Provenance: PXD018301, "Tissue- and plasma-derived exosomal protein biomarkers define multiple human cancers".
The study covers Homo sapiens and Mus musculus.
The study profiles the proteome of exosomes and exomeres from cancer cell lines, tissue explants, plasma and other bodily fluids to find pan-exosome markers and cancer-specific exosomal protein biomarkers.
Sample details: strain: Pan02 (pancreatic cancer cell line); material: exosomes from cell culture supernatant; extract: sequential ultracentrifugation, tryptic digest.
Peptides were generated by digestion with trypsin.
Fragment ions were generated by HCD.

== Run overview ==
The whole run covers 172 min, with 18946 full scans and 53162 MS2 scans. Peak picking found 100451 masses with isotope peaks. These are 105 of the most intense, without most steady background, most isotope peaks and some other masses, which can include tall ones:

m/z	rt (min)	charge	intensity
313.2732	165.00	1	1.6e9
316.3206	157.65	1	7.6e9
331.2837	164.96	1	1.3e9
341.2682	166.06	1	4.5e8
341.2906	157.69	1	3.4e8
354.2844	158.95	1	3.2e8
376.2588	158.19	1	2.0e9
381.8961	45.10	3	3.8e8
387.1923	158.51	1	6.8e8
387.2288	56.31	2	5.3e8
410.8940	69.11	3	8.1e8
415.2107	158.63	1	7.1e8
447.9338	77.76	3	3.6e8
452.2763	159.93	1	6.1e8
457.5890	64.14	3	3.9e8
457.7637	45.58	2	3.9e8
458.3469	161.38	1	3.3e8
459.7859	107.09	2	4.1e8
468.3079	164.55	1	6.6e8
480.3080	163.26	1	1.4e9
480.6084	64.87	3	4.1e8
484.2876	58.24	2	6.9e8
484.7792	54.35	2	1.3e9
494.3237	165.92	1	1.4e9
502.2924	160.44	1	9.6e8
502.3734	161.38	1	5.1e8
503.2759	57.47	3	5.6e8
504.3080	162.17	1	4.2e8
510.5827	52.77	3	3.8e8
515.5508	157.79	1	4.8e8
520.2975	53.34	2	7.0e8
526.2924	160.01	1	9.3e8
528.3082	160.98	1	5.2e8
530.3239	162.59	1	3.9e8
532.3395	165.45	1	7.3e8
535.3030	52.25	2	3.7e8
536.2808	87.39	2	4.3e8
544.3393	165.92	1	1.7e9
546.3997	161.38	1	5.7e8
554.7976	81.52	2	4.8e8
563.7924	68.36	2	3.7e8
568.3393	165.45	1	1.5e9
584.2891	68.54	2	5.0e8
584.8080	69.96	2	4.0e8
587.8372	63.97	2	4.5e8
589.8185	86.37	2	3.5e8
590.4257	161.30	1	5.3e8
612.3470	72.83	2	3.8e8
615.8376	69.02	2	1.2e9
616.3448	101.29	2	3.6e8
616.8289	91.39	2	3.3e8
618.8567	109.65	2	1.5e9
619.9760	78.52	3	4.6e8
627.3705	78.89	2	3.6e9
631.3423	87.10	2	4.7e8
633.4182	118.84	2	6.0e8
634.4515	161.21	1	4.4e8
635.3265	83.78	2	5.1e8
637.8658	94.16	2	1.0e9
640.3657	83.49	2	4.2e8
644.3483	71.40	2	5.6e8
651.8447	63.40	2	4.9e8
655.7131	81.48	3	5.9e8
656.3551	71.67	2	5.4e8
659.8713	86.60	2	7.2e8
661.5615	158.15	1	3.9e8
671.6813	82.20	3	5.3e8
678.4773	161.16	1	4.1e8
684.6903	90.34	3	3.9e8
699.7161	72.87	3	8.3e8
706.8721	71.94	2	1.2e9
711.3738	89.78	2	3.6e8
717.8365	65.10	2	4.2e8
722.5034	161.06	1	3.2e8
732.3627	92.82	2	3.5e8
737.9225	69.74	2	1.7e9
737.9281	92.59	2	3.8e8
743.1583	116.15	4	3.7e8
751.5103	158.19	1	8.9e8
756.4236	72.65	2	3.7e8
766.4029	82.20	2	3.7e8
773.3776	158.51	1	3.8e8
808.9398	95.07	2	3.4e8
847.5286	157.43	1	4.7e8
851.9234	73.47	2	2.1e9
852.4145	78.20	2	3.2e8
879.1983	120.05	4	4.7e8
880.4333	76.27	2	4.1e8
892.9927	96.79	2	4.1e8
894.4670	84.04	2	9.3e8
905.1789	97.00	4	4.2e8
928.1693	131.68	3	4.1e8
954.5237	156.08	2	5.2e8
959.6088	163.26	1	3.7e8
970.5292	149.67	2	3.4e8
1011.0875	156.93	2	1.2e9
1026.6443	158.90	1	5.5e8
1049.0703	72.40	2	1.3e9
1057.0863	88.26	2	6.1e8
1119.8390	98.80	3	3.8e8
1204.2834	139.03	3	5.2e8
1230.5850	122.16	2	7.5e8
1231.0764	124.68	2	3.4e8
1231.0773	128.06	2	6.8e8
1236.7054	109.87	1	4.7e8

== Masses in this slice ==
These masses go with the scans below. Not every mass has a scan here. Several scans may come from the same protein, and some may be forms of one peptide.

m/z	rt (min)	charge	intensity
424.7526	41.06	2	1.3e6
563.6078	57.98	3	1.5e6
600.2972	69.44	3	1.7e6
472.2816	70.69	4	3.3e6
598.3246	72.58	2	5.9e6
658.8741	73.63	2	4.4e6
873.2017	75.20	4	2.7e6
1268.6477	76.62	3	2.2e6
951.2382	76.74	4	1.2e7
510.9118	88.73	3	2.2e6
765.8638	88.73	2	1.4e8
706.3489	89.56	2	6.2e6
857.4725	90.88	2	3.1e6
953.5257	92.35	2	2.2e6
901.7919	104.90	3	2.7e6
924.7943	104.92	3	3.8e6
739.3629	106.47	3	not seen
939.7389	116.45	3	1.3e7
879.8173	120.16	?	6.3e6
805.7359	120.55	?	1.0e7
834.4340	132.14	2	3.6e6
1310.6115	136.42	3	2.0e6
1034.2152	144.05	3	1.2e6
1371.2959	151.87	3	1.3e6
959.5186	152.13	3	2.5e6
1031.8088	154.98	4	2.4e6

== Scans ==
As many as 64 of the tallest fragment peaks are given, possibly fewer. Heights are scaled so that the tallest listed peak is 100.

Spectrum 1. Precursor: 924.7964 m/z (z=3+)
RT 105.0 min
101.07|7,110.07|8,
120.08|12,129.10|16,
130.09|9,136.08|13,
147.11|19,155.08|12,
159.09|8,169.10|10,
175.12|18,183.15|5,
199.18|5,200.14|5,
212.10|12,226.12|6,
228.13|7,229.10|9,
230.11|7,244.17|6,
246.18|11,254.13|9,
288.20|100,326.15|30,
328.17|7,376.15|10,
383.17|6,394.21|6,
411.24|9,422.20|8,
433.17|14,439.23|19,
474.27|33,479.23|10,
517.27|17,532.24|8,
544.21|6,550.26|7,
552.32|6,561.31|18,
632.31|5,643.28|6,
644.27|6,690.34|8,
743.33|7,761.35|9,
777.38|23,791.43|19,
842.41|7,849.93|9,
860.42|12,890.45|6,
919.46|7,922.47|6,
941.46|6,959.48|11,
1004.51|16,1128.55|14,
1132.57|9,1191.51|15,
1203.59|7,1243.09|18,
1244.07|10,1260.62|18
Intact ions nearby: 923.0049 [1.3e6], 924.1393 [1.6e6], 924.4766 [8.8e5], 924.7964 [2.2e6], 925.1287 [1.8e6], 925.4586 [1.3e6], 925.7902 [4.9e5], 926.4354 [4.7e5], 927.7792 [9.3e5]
Peak assignments: 175.12 y1 | 288.20 y2 | 517.27 y4 | 1191.51 y10 | 791.43 b13^2+ | 1128.55 b19^2+ | 1243.09 b21^2+ | 254.13 b2-NH3 | 383.17 b3-NH3
Candidate peptides:
#1 NREILEESLRLLDEEEATDNDLR (prob. 60%)
#2 something unlisted (prob. 40%)

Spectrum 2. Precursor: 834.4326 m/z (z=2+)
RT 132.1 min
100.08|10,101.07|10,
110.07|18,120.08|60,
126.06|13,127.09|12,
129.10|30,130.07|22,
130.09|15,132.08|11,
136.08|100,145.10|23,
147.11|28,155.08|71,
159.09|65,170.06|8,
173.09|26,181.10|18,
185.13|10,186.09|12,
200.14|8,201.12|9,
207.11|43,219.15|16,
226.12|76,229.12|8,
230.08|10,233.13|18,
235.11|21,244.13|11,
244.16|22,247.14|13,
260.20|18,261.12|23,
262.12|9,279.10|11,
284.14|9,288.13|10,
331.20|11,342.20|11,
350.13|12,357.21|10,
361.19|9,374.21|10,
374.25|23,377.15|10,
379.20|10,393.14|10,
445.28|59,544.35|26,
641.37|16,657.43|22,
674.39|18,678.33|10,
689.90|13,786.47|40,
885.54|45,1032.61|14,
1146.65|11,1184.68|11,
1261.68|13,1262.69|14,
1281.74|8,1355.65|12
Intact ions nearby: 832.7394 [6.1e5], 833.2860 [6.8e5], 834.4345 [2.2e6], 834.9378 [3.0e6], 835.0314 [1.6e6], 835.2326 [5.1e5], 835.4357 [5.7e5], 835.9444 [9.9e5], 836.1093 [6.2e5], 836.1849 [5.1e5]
Peak assignments: 147.11 y1 | 260.20 y2 | 445.28 y4 | 544.35 y5 | 657.43 y6 | 786.47 y7 | 885.54 y8 | 1032.61 y9 | 1146.65 y10 | 1261.68 y11 | 173.09 b2 | 244.13 b3 | 129.10 y1-H2O | 130.09 y1-NH3 | 357.21 y3-NH3 | 155.08 b2-H2O | 226.12 b3-H2O | 145.10 a2 | 186.09 internal-AN | 201.12 internal-VE-CO | 207.11 internal-AY-CO | 219.15 internal-FV-CO | 229.12 internal-VE | 230.08 internal-DN | 235.11 internal-AY | 247.14 internal-FV | 262.12 internal-NF | 279.10 internal-YD | 342.20 internal-VEL | 350.13 internal-AYD | 361.19 internal-NFV | 377.15 internal-DNF | 393.14 internal-YDN | 120.08 F immonium | 136.08 Y immonium | 1262.69 y11 13C
Candidate peptides:
#1 ATAYDNFVELVANLK (prob. 99%)

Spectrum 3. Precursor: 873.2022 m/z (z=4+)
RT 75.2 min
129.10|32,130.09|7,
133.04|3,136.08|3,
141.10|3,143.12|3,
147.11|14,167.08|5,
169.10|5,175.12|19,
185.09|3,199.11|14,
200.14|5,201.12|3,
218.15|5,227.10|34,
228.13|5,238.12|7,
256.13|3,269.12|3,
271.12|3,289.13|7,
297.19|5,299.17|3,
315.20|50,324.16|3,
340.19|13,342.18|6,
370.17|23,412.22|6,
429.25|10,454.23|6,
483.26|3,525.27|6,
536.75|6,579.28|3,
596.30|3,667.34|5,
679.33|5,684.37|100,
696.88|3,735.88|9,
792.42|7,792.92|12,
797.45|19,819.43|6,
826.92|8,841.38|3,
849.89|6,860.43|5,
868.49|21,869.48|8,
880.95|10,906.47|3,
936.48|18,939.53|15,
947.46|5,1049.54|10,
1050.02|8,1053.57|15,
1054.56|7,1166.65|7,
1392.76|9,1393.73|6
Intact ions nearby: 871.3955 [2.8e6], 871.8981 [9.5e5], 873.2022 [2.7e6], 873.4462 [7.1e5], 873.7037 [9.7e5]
Peak assignments: 147.11 y1 | 218.15 y2 | 315.20 y3 | 429.25 y4 | 684.37 y7 | 797.45 y8 | 868.49 y9 | 939.53 y10 | 1053.57 y11 | 1166.65 y12 | 1392.76 y14 | 696.88 y14^2+ | 536.75 b8^2+ | 679.33 b11^2+ | 735.88 b12^2+ | 792.42 b13^2+ | 936.48 b15^2+ | 1049.54 b17^2+ | 129.10 y1-H2O | 130.09 y1-NH3 | 200.14 y2-H2O | 201.12 y2-NH3 | 297.19 y3-H2O | 412.22 y4-NH3 | 483.26 y5-NH3 | 667.34 y7-NH3 | 269.12 b2-NH3 | 141.10 internal-PA-CO | 167.08 internal-PS-H2O | 169.10 internal-PA | 185.09 internal-PS | 199.11 internal-PE-CO | 227.10 internal-PE | 228.13 internal-LN | 238.12 internal-PSA-H2O | 256.13 internal-PSA | 289.13 internal-C[Carbamidomethyl]K | 299.17 internal-LNA | 324.16 internal-PEP | 340.19 internal-PEL | 370.17 internal-PSAN | 454.23 internal-PELN | 525.27 internal-PELNA | 133.04 C(cam) immonium | 136.08 Y immonium | 792.92 b13^2+ 13C
Candidate peptides:
#1 ERYQSHRDTIALLC[Carbamidomethyl]KPEPELNAAIPSANPAK (prob. 99%)

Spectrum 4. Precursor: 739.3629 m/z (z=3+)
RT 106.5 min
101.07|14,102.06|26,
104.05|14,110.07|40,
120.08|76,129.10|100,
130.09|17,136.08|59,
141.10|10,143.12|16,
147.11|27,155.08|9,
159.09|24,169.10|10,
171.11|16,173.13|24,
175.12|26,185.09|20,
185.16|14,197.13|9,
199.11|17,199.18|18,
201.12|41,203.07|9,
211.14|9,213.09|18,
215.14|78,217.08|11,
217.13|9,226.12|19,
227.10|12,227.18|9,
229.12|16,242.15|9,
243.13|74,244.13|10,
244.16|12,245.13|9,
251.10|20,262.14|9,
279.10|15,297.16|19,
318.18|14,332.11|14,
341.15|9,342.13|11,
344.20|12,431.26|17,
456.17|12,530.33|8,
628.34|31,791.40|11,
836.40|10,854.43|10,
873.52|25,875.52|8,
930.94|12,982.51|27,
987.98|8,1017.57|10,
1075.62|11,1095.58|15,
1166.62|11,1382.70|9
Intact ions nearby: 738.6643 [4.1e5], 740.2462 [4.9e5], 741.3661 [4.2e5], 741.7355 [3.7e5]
Peak assignments: 147.11 y1 | 262.14 y2 | 982.51 y9 | 1095.58 y10 | 1166.62 y11 | 1382.70 y13 | 930.94 y17^2+ | 243.13 b2 | 129.10 y1-H2O | 130.09 y1-NH3 | 244.13 y2-H2O | 836.40 b16-NH3^2+ | 215.14 a2 | 242.15 internal-AIG | 332.11 internal-SDE | 102.06 E immonium | 110.07 H immonium | 120.08 F immonium
Candidate peptides:
#1 LEISDEFSEAIGALRGHEDK (prob. 90%)

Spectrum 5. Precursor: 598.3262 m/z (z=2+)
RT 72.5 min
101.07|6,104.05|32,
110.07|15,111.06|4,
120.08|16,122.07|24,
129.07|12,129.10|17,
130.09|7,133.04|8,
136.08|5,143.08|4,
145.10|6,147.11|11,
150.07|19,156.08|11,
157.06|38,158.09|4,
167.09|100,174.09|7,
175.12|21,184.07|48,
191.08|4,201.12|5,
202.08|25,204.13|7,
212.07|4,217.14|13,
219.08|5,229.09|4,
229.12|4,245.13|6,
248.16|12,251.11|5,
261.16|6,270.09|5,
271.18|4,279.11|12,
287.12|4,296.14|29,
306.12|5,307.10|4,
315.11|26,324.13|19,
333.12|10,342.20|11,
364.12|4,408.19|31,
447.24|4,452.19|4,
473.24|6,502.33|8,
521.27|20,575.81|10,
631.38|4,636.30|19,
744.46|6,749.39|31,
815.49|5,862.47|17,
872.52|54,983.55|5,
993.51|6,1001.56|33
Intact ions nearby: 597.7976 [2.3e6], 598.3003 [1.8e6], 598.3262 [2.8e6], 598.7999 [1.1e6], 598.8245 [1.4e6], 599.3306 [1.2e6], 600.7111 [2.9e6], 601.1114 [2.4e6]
Peak assignments: 175.12 y1 | 502.33 y4 | 631.38 y5 | 744.46 y6 | 815.49 y7 | 872.52 y8 | 1001.56 y9 | 324.13 b2 | 452.19 b4 | 158.09 y1-NH3 | 271.18 y2-NH3 | 983.55 y9-H2O | 306.12 b2-H2O | 167.09 a1 | 296.14 a2 | 110.07 H immonium
Candidate peptides:
#1 H[Carbamidomethyl]EGALETLLR (prob. 50%)
#2 [Carbamidomethyl]-HEGALETLLR (prob. 40%)
The peaks do not settle the modification site.

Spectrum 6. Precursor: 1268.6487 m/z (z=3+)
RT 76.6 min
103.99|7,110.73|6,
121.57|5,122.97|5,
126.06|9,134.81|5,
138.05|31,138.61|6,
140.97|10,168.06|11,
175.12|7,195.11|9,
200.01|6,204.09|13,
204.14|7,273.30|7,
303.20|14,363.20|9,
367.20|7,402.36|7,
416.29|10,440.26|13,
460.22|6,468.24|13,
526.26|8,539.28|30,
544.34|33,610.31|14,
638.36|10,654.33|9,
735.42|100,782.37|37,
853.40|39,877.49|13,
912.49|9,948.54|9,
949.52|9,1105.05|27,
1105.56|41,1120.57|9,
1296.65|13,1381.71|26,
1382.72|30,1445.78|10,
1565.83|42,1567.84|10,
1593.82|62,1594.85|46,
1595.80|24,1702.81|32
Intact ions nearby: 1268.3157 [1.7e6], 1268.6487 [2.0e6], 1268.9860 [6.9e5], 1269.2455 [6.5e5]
Peak assignments: 175.12 y1 | 440.26 y4 | 638.36 y6 | 735.42 y7 | 877.49 y9 | 948.54 y10 | 1381.71 y15 | 1105.05 y23^2+ | 912.49 b8 | 1296.65 b12 | 1593.82 b15 | 1120.57 b10-H2O | 1565.83 a15 | 363.20 internal-PPPA | 367.20 internal-APPT | 460.22 internal-PAYQ | 526.26 internal-PPPAY | 654.33 internal-PPPAYQ | 1105.56 y23^2+ 13C | 1382.72 y15 13C
Candidate peptides:
#1 DLQQSIAREPSAPSIPPPAYQSSPAAGHAAAPPTPAPR isolated at M+2 (prob. 80%)
#2 DLQQSIAREPSAPSIPPPAYQ[Deamidated]SSPAAGHAAAPPTPAPR isolated at M+1 (prob. 5%)
Either deamidation, or the instrument picked a heavier isotope.

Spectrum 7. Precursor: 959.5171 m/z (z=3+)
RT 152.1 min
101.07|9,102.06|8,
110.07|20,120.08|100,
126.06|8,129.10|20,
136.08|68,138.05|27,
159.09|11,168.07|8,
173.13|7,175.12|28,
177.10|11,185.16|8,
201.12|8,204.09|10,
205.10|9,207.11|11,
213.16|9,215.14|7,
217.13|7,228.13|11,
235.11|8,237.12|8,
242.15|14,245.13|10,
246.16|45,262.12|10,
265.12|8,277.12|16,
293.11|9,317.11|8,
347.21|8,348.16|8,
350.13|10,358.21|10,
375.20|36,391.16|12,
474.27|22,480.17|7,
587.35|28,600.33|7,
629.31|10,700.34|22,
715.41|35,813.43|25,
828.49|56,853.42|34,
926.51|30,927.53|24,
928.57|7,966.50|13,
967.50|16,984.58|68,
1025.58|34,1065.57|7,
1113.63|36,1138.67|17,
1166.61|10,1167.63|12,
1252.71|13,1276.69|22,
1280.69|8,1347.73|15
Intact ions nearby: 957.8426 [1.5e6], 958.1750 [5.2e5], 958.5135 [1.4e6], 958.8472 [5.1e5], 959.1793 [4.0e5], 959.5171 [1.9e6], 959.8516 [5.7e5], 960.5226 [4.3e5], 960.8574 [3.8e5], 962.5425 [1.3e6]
Peak assignments: 175.12 y1 | 246.16 y2 | 375.20 y3 | 474.27 y4 | 587.35 y5 | 715.41 y6 | 358.21 y6^2+ | 828.49 y7 | 984.58 y9 | 1113.63 y10 | 1276.69 y11 | 1347.73 y12 | 265.12 b2 | 629.31 b5 | 700.34 b6 | 813.43 b7 | 926.51 b8 | 1025.58 b9 | 1138.67 b10 | 1252.71 b12 | 237.12 a2 | 177.10 internal-GF-CO | 185.16 internal-LV-CO | 205.10 internal-GF | 207.11 internal-AY-CO | 213.16 internal-LV | 228.13 internal-NI | 235.11 internal-AY | 242.15 internal-LQ | 262.12 internal-GGF | 277.12 internal-FE | 293.11 internal-YE | 348.16 internal-FEA | 350.13 internal-YEG | 391.16 internal-GGFE | 101.07 Q immonium | 102.06 E immonium | 110.07 H immonium | 120.08 F immonium | 136.08 Y immonium
Candidate peptides:
#1 TYNIHALLVIGGFEAYEGVLQLVEAR isolated at M+1 (prob. 99%)

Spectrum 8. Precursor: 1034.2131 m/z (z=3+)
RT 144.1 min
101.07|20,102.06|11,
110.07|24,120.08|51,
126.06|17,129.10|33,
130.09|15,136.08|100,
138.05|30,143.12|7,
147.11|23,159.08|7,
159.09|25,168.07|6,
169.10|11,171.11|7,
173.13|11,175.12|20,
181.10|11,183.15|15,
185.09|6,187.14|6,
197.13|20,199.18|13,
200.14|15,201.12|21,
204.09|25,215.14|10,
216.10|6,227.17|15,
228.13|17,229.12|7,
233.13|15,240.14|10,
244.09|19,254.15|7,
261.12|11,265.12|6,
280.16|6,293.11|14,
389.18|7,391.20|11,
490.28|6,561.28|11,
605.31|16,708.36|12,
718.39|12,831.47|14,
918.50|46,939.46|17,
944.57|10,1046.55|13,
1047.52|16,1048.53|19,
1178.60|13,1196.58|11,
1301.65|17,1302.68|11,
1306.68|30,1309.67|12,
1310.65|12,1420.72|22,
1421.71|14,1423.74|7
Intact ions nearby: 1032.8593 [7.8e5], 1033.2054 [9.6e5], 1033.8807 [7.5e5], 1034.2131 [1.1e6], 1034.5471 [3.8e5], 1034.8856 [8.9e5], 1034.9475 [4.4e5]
Peak assignments: 175.12 y1 | 708.36 y6 | 918.50 y8 | 1046.55 y9 | 605.31 y10^2+ | 1306.68 y11 | 1420.72 y12 | 939.46 b7 | 1196.58 b10 | 1309.67 b11 | 1178.60 b10-H2O | 101.07 Q immonium | 102.06 E immonium | 136.08 Y immonium
Candidate peptides:
#1 RNQIYTYIGSIIASVNPYQPIAGLYER isolated at M+1 (prob. 85%)
#2 something unlisted (prob. 15%)

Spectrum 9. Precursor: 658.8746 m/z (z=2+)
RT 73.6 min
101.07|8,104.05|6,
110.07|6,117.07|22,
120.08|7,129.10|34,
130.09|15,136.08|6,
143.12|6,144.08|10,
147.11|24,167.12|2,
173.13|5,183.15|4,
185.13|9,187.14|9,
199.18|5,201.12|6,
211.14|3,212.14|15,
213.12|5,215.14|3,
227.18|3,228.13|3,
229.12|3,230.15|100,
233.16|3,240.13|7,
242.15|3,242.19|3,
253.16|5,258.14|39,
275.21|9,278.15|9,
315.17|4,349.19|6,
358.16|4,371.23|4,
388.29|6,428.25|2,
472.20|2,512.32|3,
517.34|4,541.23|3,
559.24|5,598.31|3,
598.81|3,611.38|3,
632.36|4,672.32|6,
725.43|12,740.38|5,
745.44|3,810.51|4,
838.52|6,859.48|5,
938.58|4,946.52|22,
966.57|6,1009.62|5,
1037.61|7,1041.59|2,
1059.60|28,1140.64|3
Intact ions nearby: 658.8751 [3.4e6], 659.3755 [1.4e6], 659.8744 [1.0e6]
Peak assignments: 147.11 y1 | 275.21 y2 | 388.29 y3 | 517.34 y4 | 632.36 y5 | 745.44 y6 | 859.48 y7 | 946.52 y8 | 1059.60 y9 | 258.14 b2 | 371.23 b3 | 129.10 y1-H2O | 130.09 y1-NH3 | 1041.59 y9-H2O | 240.13 b2-H2O | 117.07 a1 | 230.15 a2 | 173.13 internal-LS-CO | 199.18 internal-LL-CO | 201.12 internal-LS | 227.18 internal-LL | 228.13 internal-NL | 229.12 internal-LD | 242.19 internal-IK | 315.17 internal-LSN | 358.16 internal-LDE | 428.25 internal-LLSN | 472.20 internal-NLDE
Candidate peptides:
#1 [Carbamidomethyl]-SLLSNLDEIKK (prob. 60%)
#2 something unlisted (prob. 40%)

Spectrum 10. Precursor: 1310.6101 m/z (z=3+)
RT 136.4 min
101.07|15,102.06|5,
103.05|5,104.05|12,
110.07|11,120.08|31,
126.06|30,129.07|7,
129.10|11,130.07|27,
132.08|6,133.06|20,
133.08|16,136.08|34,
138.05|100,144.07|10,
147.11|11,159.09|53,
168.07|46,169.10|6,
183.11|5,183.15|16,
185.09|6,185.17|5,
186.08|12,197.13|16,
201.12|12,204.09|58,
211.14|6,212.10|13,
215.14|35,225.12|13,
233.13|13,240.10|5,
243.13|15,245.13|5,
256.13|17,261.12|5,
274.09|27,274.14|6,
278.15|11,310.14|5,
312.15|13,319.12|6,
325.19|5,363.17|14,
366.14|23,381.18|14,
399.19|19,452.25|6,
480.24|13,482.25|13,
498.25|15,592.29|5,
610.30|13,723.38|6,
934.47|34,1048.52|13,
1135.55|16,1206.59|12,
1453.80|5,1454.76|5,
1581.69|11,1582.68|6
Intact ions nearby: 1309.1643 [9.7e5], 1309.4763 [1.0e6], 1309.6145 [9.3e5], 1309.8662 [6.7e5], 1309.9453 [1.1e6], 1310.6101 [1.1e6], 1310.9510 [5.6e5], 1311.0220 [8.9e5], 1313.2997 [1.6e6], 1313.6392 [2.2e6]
Peak assignments: 147.11 y1 | 278.15 y2 | 482.25 y4 | 610.30 y5 | 723.38 y6 | 934.47 y8 | 1048.52 y9 | 1135.55 y10 | 1206.59 y11 | 243.13 b2 | 129.10 y1-H2O | 261.12 y2-NH3 | 225.12 b2-H2O | 312.15 b3-H2O | 399.19 b4-H2O | 498.25 b5-H2O | 102.06 a1 | 215.14 a2 | 256.13 internal-SSV-H2O | 274.14 internal-SSV | 325.19 internal-PNI | 101.07 Q immonium | 104.05 M immonium | 110.07 H immonium | 120.08 F immonium | 159.09 W immonium
Candidate peptides:
#1 EISSVFPDQFIHLGGDEVEFQC[Carbamidomethyl]WASNPNIQGFMK isolated at M+3 (prob. 80%)
#2 something unlisted (prob. 20%)

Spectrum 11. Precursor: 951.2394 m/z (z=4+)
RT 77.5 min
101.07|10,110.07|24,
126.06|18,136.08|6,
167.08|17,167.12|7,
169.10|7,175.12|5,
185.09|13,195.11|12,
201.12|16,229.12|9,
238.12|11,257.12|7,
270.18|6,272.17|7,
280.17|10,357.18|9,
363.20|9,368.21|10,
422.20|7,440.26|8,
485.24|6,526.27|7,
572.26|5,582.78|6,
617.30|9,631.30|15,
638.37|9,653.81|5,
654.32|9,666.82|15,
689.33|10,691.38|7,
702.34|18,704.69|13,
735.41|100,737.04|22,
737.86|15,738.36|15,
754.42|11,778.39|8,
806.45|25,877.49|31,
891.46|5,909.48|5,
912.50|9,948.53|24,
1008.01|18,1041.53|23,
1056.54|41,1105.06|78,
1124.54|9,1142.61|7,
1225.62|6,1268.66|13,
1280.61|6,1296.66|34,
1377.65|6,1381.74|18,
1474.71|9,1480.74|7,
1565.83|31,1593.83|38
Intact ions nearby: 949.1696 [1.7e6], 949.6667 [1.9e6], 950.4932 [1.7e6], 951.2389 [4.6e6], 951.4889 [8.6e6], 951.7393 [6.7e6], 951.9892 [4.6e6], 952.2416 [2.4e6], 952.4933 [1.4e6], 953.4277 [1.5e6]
Peak assignments: 175.12 y1 | 272.17 y2 | 440.26 y4 | 638.37 y6 | 735.41 y7 | 368.21 y7^2+ | 806.45 y8 | 877.49 y9 | 948.53 y10 | 1142.61 y12 | 1381.74 y15 | 1008.01 y21^2+ | 1056.54 y22^2+ | 704.69 y22^3+ | 1105.06 y23^2+ | 737.04 y23^3+ | 229.12 b2 | 357.18 b3 | 485.24 b4 | 572.26 b5 | 912.50 b8 | 1041.53 b9 | 1225.62 b11 | 1296.66 b12 | 1480.74 b14 | 1593.83 b15 | 201.12 a2 | 1268.66 a12 | 1565.83 a15 | 167.08 internal-PS-H2O | 167.12 internal-PP-CO | 169.10 internal-AP | 185.09 internal-PS | 195.11 internal-PP | 257.12 internal-QQ | 363.20 internal-PPPA | 526.27 internal-PPPAY | 654.32 internal-PPPAYQ | 101.07 Q immonium | 110.07 H immonium | 136.08 Y immonium
Candidate peptides:
#1 DLQQSIAREPSAPSIPPPAYQSSPAAGHAAAPPTPAPR (prob. 99%)

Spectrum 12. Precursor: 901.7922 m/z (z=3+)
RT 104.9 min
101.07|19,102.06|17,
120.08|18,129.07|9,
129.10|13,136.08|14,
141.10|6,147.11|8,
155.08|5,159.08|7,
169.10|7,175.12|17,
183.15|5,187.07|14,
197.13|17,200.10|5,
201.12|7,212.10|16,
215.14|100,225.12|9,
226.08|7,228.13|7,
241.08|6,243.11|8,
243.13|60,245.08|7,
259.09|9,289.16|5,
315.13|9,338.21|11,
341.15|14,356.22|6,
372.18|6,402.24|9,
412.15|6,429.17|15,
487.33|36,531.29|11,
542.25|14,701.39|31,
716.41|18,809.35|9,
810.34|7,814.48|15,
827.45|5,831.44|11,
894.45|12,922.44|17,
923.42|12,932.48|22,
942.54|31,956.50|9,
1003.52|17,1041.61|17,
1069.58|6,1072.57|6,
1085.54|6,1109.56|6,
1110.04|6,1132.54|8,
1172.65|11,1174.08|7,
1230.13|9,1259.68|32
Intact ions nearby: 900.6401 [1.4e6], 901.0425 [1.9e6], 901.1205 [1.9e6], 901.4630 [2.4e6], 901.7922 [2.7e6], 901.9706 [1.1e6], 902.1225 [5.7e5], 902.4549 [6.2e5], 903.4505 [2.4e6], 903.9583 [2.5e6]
Peak assignments: 147.11 y1 | 487.33 y4 | 716.41 y6 | 831.44 y7 | 932.48 y8 | 1003.52 y9 | 1132.54 y10 | 1230.13 y21^2+ | 243.13 b2 | 356.22 b3 | 129.10 y1-H2O | 201.12 y2-NH3 | 225.12 b2-H2O | 338.21 b3-H2O | 102.06 a1 | 215.14 a2 | 372.18 internal-LEE
Candidate peptides:
#1 EILEESLRLLDEEEATDNDLRAK isolated at M+2 (prob. 90%)

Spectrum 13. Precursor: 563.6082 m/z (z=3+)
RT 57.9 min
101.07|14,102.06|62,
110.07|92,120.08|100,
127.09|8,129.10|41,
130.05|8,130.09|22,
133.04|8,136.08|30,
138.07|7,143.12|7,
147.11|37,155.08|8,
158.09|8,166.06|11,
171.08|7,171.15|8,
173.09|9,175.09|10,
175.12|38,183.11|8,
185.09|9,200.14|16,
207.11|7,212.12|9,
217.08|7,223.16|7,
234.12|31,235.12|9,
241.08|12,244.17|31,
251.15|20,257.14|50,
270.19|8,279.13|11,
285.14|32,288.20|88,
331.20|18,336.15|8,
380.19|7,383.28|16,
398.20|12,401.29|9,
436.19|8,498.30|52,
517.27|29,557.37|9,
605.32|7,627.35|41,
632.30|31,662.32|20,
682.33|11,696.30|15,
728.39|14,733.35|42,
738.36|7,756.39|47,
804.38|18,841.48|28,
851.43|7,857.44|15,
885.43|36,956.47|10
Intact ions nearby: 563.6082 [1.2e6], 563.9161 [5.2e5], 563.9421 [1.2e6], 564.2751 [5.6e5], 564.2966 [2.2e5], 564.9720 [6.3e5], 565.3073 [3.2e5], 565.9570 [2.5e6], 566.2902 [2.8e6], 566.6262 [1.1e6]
Peak assignments: 175.12 y1 | 288.20 y2 | 517.27 y4 | 632.30 y5 | 733.35 y6 | 804.38 y7 | 436.19 y11^3+ | 270.19 b2 | 383.28 b3 | 498.30 b4 | 627.35 b5 | 756.39 b6 | 885.43 b7 | 956.47 b8 | 158.09 y1-NH3 | 127.09 b2-NH3^2+ | 728.39 a6 | 857.44 a7 | 102.06 E immonium
Candidate peptides:
#1 RLLDEEEATDNDLR (prob. 99%)

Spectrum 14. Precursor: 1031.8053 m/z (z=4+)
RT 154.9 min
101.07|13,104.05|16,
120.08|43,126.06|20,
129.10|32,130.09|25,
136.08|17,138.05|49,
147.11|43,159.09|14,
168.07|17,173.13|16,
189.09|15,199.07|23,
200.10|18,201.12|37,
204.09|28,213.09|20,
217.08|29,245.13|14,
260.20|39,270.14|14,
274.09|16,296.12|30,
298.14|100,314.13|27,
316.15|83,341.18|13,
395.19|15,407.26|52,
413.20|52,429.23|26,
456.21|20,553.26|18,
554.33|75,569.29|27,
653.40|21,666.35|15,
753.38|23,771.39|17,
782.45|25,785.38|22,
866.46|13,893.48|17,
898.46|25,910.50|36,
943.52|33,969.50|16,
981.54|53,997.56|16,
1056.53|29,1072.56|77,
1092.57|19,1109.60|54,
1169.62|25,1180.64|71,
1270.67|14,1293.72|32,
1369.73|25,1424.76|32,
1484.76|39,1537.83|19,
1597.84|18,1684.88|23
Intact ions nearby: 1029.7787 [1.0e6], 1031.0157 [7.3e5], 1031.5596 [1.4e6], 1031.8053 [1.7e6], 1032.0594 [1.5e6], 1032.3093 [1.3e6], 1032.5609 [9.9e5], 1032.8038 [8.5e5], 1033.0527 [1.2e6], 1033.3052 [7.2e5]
Peak assignments: 147.11 y1 | 260.20 y2 | 407.26 y3 | 554.33 y4 | 653.40 y5 | 782.45 y6 | 910.50 y7 | 981.54 y8 | 1109.60 y9 | 1180.64 y10 | 1293.72 y11 | 1424.76 y12 | 1537.83 y13 | 217.08 b2 | 316.15 b3 | 429.23 b4 | 943.52 b9 | 1072.56 b10 | 1169.62 b11 | 1270.67 b12 | 1369.73 b13 | 1484.76 b14 | 1597.84 b15 | 1684.88 b16 | 129.10 y1-H2O | 130.09 y1-NH3 | 893.48 y7-NH3 | 1092.57 y9-NH3 | 199.07 b2-H2O | 298.14 b3-H2O | 569.29 b6-H2O | 189.09 a2 | 173.13 internal-TV-CO | 200.10 internal-AQ | 201.12 internal-TV | 245.13 internal-IM | 413.20 internal-PTVD | 101.07 Q immonium | 104.05 M immonium | 120.08 F immonium
Candidate peptides:
#1 DTVLSALSREPTVDISP[Oxidation]DTVGTLSLIMLAQAQEVFFLK isolated at M+3 (prob. 55%)
#2 DTVLSALSREPTVDISPDTVGTLSLIM[Oxidation]LAQAQEVFFLK isolated at M+3 (prob. 45%)
The peaks do not settle the modification site.

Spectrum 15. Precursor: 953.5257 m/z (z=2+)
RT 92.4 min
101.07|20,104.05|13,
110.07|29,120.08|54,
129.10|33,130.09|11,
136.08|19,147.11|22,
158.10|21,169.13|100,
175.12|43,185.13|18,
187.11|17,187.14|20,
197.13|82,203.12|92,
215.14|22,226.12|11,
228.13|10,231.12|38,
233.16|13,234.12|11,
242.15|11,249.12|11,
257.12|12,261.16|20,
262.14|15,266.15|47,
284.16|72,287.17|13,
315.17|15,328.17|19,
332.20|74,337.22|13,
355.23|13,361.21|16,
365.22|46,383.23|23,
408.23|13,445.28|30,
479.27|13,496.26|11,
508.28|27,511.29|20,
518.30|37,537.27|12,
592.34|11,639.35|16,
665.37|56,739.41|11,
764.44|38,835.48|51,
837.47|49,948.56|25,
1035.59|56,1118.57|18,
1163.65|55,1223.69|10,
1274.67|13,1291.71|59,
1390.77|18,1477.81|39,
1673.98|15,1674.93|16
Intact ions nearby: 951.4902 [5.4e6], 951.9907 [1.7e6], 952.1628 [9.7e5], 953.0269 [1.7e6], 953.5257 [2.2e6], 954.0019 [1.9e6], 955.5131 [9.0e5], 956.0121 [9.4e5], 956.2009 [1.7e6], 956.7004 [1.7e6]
Peak assignments: 147.11 y1 | 518.30 y4 | 665.37 y5 | 764.44 y6 | 835.48 y7 | 948.56 y8 | 1035.59 y9 | 1163.65 y10 | 1291.71 y11 | 1390.77 y12 | 1477.81 y13 | 739.41 y13^2+ | 837.47 y15^2+ | 231.12 b2 | 328.17 b3 | 129.10 y1-H2O | 130.09 y1-NH3 | 496.26 b5-H2O | 203.12 a2 | 169.13 internal-VP-CO | 185.13 internal-LA | 187.11 internal-VS | 197.13 internal-VP | 228.13 internal-VQ | 257.12 internal-QQ | 266.15 internal-PVS-H2O | 284.16 internal-PVS | 315.17 internal-SVQ | 383.23 internal-VPVS | 639.35 internal-PVSVQQ | 101.07 Q immonium | 104.05 M immonium | 120.08 F immonium
Candidate peptides:
#1 MVPVSVQQSLAVFSQRK isolated at M+2 (prob. 99%)

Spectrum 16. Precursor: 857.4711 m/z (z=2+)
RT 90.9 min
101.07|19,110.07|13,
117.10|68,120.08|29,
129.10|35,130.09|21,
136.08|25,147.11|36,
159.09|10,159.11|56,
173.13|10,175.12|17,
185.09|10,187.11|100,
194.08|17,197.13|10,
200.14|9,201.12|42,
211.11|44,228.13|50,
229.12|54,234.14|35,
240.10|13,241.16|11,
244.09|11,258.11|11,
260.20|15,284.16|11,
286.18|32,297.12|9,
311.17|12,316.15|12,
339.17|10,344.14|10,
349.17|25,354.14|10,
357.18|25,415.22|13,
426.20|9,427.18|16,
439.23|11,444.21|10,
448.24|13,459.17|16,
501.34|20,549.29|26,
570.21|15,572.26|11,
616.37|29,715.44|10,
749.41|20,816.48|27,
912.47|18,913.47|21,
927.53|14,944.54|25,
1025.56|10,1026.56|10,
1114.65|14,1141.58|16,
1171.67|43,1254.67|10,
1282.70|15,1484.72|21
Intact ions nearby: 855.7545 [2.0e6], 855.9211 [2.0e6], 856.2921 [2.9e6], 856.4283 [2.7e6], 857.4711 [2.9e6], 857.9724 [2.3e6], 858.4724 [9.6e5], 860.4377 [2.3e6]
Peak assignments: 147.11 y1 | 260.20 y2 | 501.34 y4 | 616.37 y5 | 816.48 y7 | 944.54 y8 | 1114.65 y10 | 1171.67 y11 | 187.11 b2 | 286.18 b3 | 415.22 b4 | 129.10 y1-H2O | 130.09 y1-NH3 | 1282.70 y12-NH3 | 159.11 a2 | 228.13 internal-GGI | 316.15 internal-TVD | 339.17 internal-VEQ-H2O | 357.18 internal-VEQ | 444.21 internal-QTVD | 101.07 Q immonium
Candidate peptides:
#1 SVVEQGGIQTVDQLIK (prob. 99%)

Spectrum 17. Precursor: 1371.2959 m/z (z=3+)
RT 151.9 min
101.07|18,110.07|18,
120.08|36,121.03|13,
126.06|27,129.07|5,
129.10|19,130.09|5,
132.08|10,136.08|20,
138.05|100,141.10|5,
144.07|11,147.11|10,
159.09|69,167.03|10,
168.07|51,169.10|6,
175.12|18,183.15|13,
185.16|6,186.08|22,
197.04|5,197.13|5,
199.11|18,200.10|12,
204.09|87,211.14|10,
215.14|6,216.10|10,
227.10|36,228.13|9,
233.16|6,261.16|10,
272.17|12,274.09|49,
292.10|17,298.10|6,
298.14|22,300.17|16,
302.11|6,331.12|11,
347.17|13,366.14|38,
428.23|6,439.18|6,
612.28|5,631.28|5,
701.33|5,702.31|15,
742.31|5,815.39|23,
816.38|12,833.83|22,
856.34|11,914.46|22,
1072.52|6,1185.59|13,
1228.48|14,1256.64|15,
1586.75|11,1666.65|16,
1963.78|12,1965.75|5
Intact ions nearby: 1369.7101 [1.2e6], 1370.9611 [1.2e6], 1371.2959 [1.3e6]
Peak assignments: 175.12 y1 | 742.31 y5 | 856.34 y6 | 1228.48 y9 | 1666.65 y13 | 833.83 y13^2+ | 1963.78 y16 | 298.10 b2 | 631.28 b5 | 702.31 b6 | 815.39 b7 | 914.46 b8 | 1072.52 b10 | 1185.59 b11 | 1256.64 b12 | 1586.75 b16 | 216.10 internal-ASG | 298.14 internal-PEA | 331.12 internal-SGAD | 439.18 internal-PPED | 110.07 H immonium | 120.08 F immonium | 136.08 Y immonium | 159.09 W immonium
Candidate peptides:
#1 HC[Carbamidomethyl]GYLALVSALASGADWLFIPEAPPEDGWENFMC[Carbamidomethyl]ER isolated at M+3 (prob. 90%)

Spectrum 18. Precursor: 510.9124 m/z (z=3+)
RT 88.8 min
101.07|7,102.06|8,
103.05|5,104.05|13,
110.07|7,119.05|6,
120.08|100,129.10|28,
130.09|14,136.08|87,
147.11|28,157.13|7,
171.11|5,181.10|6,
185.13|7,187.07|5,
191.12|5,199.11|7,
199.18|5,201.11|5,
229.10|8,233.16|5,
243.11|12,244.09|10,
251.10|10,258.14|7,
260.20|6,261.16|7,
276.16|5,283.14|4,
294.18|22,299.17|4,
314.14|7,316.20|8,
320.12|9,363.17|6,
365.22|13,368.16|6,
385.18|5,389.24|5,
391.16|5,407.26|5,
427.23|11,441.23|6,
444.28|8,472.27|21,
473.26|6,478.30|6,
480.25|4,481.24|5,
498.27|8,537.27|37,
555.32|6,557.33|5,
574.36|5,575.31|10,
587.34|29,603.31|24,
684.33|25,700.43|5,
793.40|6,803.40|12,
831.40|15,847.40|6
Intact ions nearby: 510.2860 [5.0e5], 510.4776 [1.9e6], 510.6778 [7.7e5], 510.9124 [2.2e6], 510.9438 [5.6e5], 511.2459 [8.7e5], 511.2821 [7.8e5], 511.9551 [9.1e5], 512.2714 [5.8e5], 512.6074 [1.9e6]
Peak assignments: 147.11 y1 | 294.18 y2 | 365.22 y3 | 480.25 y4 | 537.27 y5 | 185.13 b2 | 299.17 b3 | 427.23 b4 | 498.27 b5 | 684.33 b7 | 847.40 b8 | 129.10 y1-H2O | 130.09 y1-NH3 | 481.24 b5-NH3 | 157.13 a2 | 187.07 internal-AD | 243.11 internal-NQ | 244.09 internal-GDA | 314.14 internal-ANQ | 320.12 internal-FGD | 385.18 internal-ANQA | 391.16 internal-FGDA | 101.07 Q immonium | 120.08 F immonium | 136.08 Y immonium
Candidate peptides:
#1 LANQAADYFGDAFK (prob. 99%)

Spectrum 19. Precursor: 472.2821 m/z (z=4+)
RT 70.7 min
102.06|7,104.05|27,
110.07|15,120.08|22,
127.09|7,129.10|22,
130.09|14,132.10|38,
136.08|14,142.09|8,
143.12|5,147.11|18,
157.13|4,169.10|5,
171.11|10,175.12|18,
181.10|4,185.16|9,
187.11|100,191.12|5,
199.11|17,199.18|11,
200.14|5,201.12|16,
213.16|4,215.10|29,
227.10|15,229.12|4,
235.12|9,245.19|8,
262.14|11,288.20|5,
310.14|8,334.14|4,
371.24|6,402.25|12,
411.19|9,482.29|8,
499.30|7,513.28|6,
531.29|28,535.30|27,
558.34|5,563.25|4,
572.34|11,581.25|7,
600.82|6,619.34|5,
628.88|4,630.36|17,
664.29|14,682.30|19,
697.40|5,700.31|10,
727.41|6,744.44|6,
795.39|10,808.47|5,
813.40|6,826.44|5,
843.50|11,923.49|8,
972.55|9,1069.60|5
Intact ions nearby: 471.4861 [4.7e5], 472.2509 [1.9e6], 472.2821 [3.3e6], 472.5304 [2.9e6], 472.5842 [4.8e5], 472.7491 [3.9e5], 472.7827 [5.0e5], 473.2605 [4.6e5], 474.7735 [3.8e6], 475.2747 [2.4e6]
Peak assignments: 175.12 y1 | 288.20 y2 | 402.25 y3 | 531.29 y4 | 630.36 y5 | 371.24 b3 | 572.34 b10^2+ | 628.88 b11^2+ | 513.28 y4-H2O | 102.06 E immonium | 110.07 H immonium
Candidate peptides:
#1 RTLPKPHLEAIVENLR (prob. 90%)

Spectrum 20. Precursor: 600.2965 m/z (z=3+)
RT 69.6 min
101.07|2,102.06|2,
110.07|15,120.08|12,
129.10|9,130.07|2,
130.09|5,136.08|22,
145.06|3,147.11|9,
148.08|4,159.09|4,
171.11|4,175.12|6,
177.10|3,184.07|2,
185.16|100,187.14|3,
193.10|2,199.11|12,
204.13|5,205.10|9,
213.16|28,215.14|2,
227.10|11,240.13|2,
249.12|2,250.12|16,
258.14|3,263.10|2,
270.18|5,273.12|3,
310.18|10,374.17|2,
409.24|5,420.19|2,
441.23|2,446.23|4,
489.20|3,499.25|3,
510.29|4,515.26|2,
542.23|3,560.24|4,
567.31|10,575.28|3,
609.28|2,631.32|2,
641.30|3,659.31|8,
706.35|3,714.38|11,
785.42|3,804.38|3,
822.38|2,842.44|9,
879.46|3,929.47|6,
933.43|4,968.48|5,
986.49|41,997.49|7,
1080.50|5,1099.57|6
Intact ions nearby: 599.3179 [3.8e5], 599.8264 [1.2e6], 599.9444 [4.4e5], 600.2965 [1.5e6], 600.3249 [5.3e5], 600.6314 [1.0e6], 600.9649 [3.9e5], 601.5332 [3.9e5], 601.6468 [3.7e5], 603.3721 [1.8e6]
Peak assignments: 147.11 y1 | 204.13 y2 | 706.35 y6 | 997.49 y9 | 499.25 y9^2+ | 213.16 b2 | 129.10 y1-H2O | 130.09 y1-NH3 | 185.16 a2 | 374.17 internal-PEF | 489.20 internal-PEFD | 101.07 Q immonium | 102.06 E immonium | 110.07 H immonium | 120.08 F immonium | 159.09 W immonium
Candidate peptides:
#1 VIPEFDTPGHTQSWGK (prob. 90%)

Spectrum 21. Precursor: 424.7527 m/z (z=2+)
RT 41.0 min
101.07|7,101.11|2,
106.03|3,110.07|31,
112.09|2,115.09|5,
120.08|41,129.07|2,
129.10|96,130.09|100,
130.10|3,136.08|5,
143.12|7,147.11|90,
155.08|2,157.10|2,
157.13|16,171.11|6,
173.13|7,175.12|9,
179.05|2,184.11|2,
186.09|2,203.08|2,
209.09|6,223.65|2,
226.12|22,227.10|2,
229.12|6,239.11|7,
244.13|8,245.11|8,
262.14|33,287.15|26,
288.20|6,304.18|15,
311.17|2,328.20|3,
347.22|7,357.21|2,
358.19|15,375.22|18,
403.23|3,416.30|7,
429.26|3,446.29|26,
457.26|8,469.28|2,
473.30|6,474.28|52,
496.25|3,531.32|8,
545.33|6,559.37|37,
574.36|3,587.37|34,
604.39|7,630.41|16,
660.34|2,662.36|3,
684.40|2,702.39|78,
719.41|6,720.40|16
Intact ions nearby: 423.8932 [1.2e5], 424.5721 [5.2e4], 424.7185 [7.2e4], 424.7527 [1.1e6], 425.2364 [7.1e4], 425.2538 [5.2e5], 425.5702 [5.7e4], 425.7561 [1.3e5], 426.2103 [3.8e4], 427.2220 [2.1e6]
Peak assignments: 147.11 y1 | 262.14 y2 | 545.33 y5 | 304.18 b2 | 375.22 b3 | 474.28 b4 | 587.37 b5 | 702.39 b6 | 129.10 y1-H2O | 130.09 y1-NH3 | 244.13 y2-H2O | 245.11 y2-NH3 | 357.21 y3-H2O | 684.40 y6-NH3 | 287.15 b2-NH3 | 358.19 b3-NH3 | 457.26 b4-NH3 | 446.29 a4 | 559.37 a5 | 143.12 internal-AV-CO | 171.11 internal-AV | 229.12 internal-LD | 101.11 K immonium | 112.09 R-NH3 immonium | 120.08 F immonium
Candidate peptides:
#1 FRAVLDK (prob. 98%)

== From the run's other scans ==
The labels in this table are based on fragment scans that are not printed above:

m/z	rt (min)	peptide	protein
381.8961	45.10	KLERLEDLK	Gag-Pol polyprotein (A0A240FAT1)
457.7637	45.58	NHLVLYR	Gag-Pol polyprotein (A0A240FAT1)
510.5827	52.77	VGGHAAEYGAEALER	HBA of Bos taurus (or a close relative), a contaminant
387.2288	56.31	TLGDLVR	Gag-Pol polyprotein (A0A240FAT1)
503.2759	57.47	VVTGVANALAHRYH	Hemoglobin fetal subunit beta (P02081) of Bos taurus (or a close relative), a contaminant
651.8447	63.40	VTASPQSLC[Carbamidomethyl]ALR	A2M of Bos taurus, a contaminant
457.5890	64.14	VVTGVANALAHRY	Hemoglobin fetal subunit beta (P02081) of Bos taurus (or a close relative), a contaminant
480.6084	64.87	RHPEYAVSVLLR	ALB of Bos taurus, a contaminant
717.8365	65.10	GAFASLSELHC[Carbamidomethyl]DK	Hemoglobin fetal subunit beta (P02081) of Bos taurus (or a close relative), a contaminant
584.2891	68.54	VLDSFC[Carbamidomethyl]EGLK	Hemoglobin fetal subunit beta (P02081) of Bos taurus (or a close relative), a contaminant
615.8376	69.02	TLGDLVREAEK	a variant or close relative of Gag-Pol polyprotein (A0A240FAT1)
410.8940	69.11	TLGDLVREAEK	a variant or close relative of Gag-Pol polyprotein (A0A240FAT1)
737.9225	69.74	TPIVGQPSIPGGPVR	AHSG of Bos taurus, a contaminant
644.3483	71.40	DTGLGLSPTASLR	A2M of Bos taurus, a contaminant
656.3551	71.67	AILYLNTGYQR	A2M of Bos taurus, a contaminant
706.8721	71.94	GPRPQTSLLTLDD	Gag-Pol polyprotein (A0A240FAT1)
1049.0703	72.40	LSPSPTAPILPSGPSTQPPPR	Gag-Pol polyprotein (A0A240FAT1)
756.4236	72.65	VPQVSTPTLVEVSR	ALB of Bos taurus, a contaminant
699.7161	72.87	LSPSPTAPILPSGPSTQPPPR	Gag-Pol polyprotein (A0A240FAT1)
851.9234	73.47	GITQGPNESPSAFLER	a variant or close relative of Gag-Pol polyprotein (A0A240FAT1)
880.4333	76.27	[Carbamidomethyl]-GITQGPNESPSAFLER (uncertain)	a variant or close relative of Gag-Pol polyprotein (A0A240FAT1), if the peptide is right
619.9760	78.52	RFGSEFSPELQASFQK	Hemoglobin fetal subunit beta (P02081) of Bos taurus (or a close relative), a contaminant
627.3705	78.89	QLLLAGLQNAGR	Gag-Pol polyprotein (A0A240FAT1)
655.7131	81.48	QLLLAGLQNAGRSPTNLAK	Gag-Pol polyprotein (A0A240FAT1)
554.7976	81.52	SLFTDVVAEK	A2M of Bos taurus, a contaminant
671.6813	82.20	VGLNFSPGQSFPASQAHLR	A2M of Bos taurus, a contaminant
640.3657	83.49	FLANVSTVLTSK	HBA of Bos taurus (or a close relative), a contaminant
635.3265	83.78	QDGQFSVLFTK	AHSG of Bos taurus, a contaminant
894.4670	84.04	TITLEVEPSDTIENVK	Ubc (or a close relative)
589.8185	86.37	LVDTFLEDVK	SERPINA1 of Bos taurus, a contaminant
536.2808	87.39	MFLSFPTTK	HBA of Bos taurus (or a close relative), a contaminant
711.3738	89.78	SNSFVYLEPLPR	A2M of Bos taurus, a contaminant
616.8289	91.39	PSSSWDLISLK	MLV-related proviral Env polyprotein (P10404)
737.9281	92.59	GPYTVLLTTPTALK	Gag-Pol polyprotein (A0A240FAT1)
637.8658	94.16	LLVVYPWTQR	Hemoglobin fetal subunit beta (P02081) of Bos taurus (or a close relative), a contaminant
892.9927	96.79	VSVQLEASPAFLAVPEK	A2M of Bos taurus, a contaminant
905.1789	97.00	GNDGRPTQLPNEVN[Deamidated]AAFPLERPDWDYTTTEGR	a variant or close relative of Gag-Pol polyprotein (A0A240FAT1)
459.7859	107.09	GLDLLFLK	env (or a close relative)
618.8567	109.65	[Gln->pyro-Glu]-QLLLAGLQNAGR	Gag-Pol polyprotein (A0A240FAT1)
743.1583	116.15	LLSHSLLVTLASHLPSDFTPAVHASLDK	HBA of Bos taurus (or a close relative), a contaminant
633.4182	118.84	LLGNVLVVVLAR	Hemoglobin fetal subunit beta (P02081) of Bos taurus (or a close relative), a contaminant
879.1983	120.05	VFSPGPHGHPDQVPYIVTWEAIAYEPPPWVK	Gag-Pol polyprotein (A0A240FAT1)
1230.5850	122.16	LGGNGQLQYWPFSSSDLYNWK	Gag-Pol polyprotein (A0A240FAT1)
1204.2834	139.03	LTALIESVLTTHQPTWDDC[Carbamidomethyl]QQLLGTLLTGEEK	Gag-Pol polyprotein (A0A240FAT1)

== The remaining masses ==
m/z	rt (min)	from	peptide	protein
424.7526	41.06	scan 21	FRAVLDK	Pdcd6ip
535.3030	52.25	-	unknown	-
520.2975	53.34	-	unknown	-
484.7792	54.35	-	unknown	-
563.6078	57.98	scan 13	RLLDEEEATDNDLR	Pdcd6ip
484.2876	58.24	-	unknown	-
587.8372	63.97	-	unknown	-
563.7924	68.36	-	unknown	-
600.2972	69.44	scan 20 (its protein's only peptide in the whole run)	VIPEFDTPGHTQSWGK	Hexb (rests on one peptide)
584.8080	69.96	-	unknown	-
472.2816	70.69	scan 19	RTLPKPHLEAIVENLR	Pfkl
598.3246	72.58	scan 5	H[Carbamidomethyl]EGALETLLR (site uncertain)	Pdcd6ip
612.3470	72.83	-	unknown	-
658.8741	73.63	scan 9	[Carbamidomethyl]-SLLSNLDEIKK (uncertain)	Pdcd6ip, if the peptide is right
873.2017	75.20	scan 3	ERYQSHRDTIALLC[Carbamidomethyl]KPEPELNAAIPSANPAK	Pdcd6ip
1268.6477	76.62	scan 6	DLQQSIAREPSAPSIPPPAYQSSPAAGHAAAPPTPAPR isolated at M+2 (uncertain)	Pdcd6ip
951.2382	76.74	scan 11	DLQQSIAREPSAPSIPPPAYQSSPAAGHAAAPPTPAPR	Pdcd6ip
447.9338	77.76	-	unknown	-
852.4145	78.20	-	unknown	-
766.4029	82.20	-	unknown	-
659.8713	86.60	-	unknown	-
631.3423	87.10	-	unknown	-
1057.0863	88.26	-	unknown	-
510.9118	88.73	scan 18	LANQAADYFGDAFK	Pdcd6ip
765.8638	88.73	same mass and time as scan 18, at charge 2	LANQAADYFGDAFK	Pdcd6ip
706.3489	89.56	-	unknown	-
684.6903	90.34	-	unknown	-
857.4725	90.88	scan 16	SVVEQGGIQTVDQLIK	Pdcd6ip
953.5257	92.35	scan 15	MVPVSVQQSLAVFSQRK isolated at M+2	Pdcd6ip
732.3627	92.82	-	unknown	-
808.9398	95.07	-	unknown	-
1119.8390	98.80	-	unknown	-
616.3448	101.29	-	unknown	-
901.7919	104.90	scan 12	EILEESLRLLDEEEATDNDLRAK isolated at M+2	Pdcd6ip
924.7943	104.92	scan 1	NREILEESLRLLDEEEATDNDLR (uncertain)	Pdcd6ip, if the peptide is right
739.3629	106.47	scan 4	LEISDEFSEAIGALRGHEDK	Ehd2
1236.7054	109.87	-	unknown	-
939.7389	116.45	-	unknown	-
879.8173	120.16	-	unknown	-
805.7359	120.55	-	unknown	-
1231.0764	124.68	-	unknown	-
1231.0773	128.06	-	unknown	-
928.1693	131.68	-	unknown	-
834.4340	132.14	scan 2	ATAYDNFVELVANLK	Pdcd6ip
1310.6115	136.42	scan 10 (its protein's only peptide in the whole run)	EISSVFPDQFIHLGGDEVEFQC[Carbamidomethyl]WASNPNIQGFMK isolated at M+3 (uncertain)	Hexb, if the peptide is right (rests on one peptide)
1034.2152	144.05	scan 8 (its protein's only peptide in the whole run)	RNQIYTYIGSIIASVNPYQPIAGLYER isolated at M+1	Myo10 (rests on one peptide)
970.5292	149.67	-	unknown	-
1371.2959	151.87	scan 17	HC[Carbamidomethyl]GYLALVSALASGADWLFIPEAPPEDGWENFMC[Carbamidomethyl]ER isolated at M+3	Pfkl
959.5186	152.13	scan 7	TYNIHALLVIGGFEAYEGVLQLVEAR isolated at M+1	Pfkl
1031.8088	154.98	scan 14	DTVLSALSREPTVDISP[Oxidation]DTVGTLSLIMLAQAQEVFFLK isolated at M+3 (site uncertain)	Pdcd6ip
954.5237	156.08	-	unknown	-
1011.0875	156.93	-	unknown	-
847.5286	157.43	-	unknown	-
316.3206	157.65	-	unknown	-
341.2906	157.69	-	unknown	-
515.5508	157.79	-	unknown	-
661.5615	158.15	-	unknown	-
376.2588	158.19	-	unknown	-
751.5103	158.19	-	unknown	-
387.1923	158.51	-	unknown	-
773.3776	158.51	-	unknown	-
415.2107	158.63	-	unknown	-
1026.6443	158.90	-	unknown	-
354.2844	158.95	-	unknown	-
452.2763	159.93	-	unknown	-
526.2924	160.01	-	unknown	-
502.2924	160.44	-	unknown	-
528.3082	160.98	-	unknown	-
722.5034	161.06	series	probably an ethoxylated polymer, one of a series with steps of C2H4O	-
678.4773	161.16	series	probably an ethoxylated polymer, one of a series with steps of C2H4O	-
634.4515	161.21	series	probably an ethoxylated polymer, one of a series with steps of C2H4O	-
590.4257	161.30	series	probably an ethoxylated polymer, one of a series with steps of C2H4O	-
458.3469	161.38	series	probably an ethoxylated polymer, one of a series with steps of C2H4O	-
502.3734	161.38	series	probably an ethoxylated polymer, one of a series with steps of C2H4O	-
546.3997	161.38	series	probably an ethoxylated polymer, one of a series with steps of C2H4O	-
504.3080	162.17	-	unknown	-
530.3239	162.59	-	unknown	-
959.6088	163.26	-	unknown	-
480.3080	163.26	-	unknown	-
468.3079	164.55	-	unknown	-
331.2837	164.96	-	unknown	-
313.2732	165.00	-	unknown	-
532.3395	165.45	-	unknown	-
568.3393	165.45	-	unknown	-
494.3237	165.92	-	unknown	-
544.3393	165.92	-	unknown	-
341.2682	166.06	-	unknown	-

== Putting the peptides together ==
- Scans 2, 3, 5, 6, 11, 12, 13, 14, 15, 16, 18 and 21: 11 peptides of Programmed cell death 6-interacting protein (Pdcd6ip, Q9WU78). These scans cover residues 61-70, 165-202, 216-229, 358-374, 423-438, 449-471, 495-501, 511-541, 657-671 and 708-745 of its 869 residues. Scans 1 and 9 may belong here too.
- Scans 7, 17 and 19: 3 peptides of ATP-dependent 6-phosphofructokinase, liver type (Pfkl, P12382). These scans cover residues 211-246 and 470-511 of its 780 residues.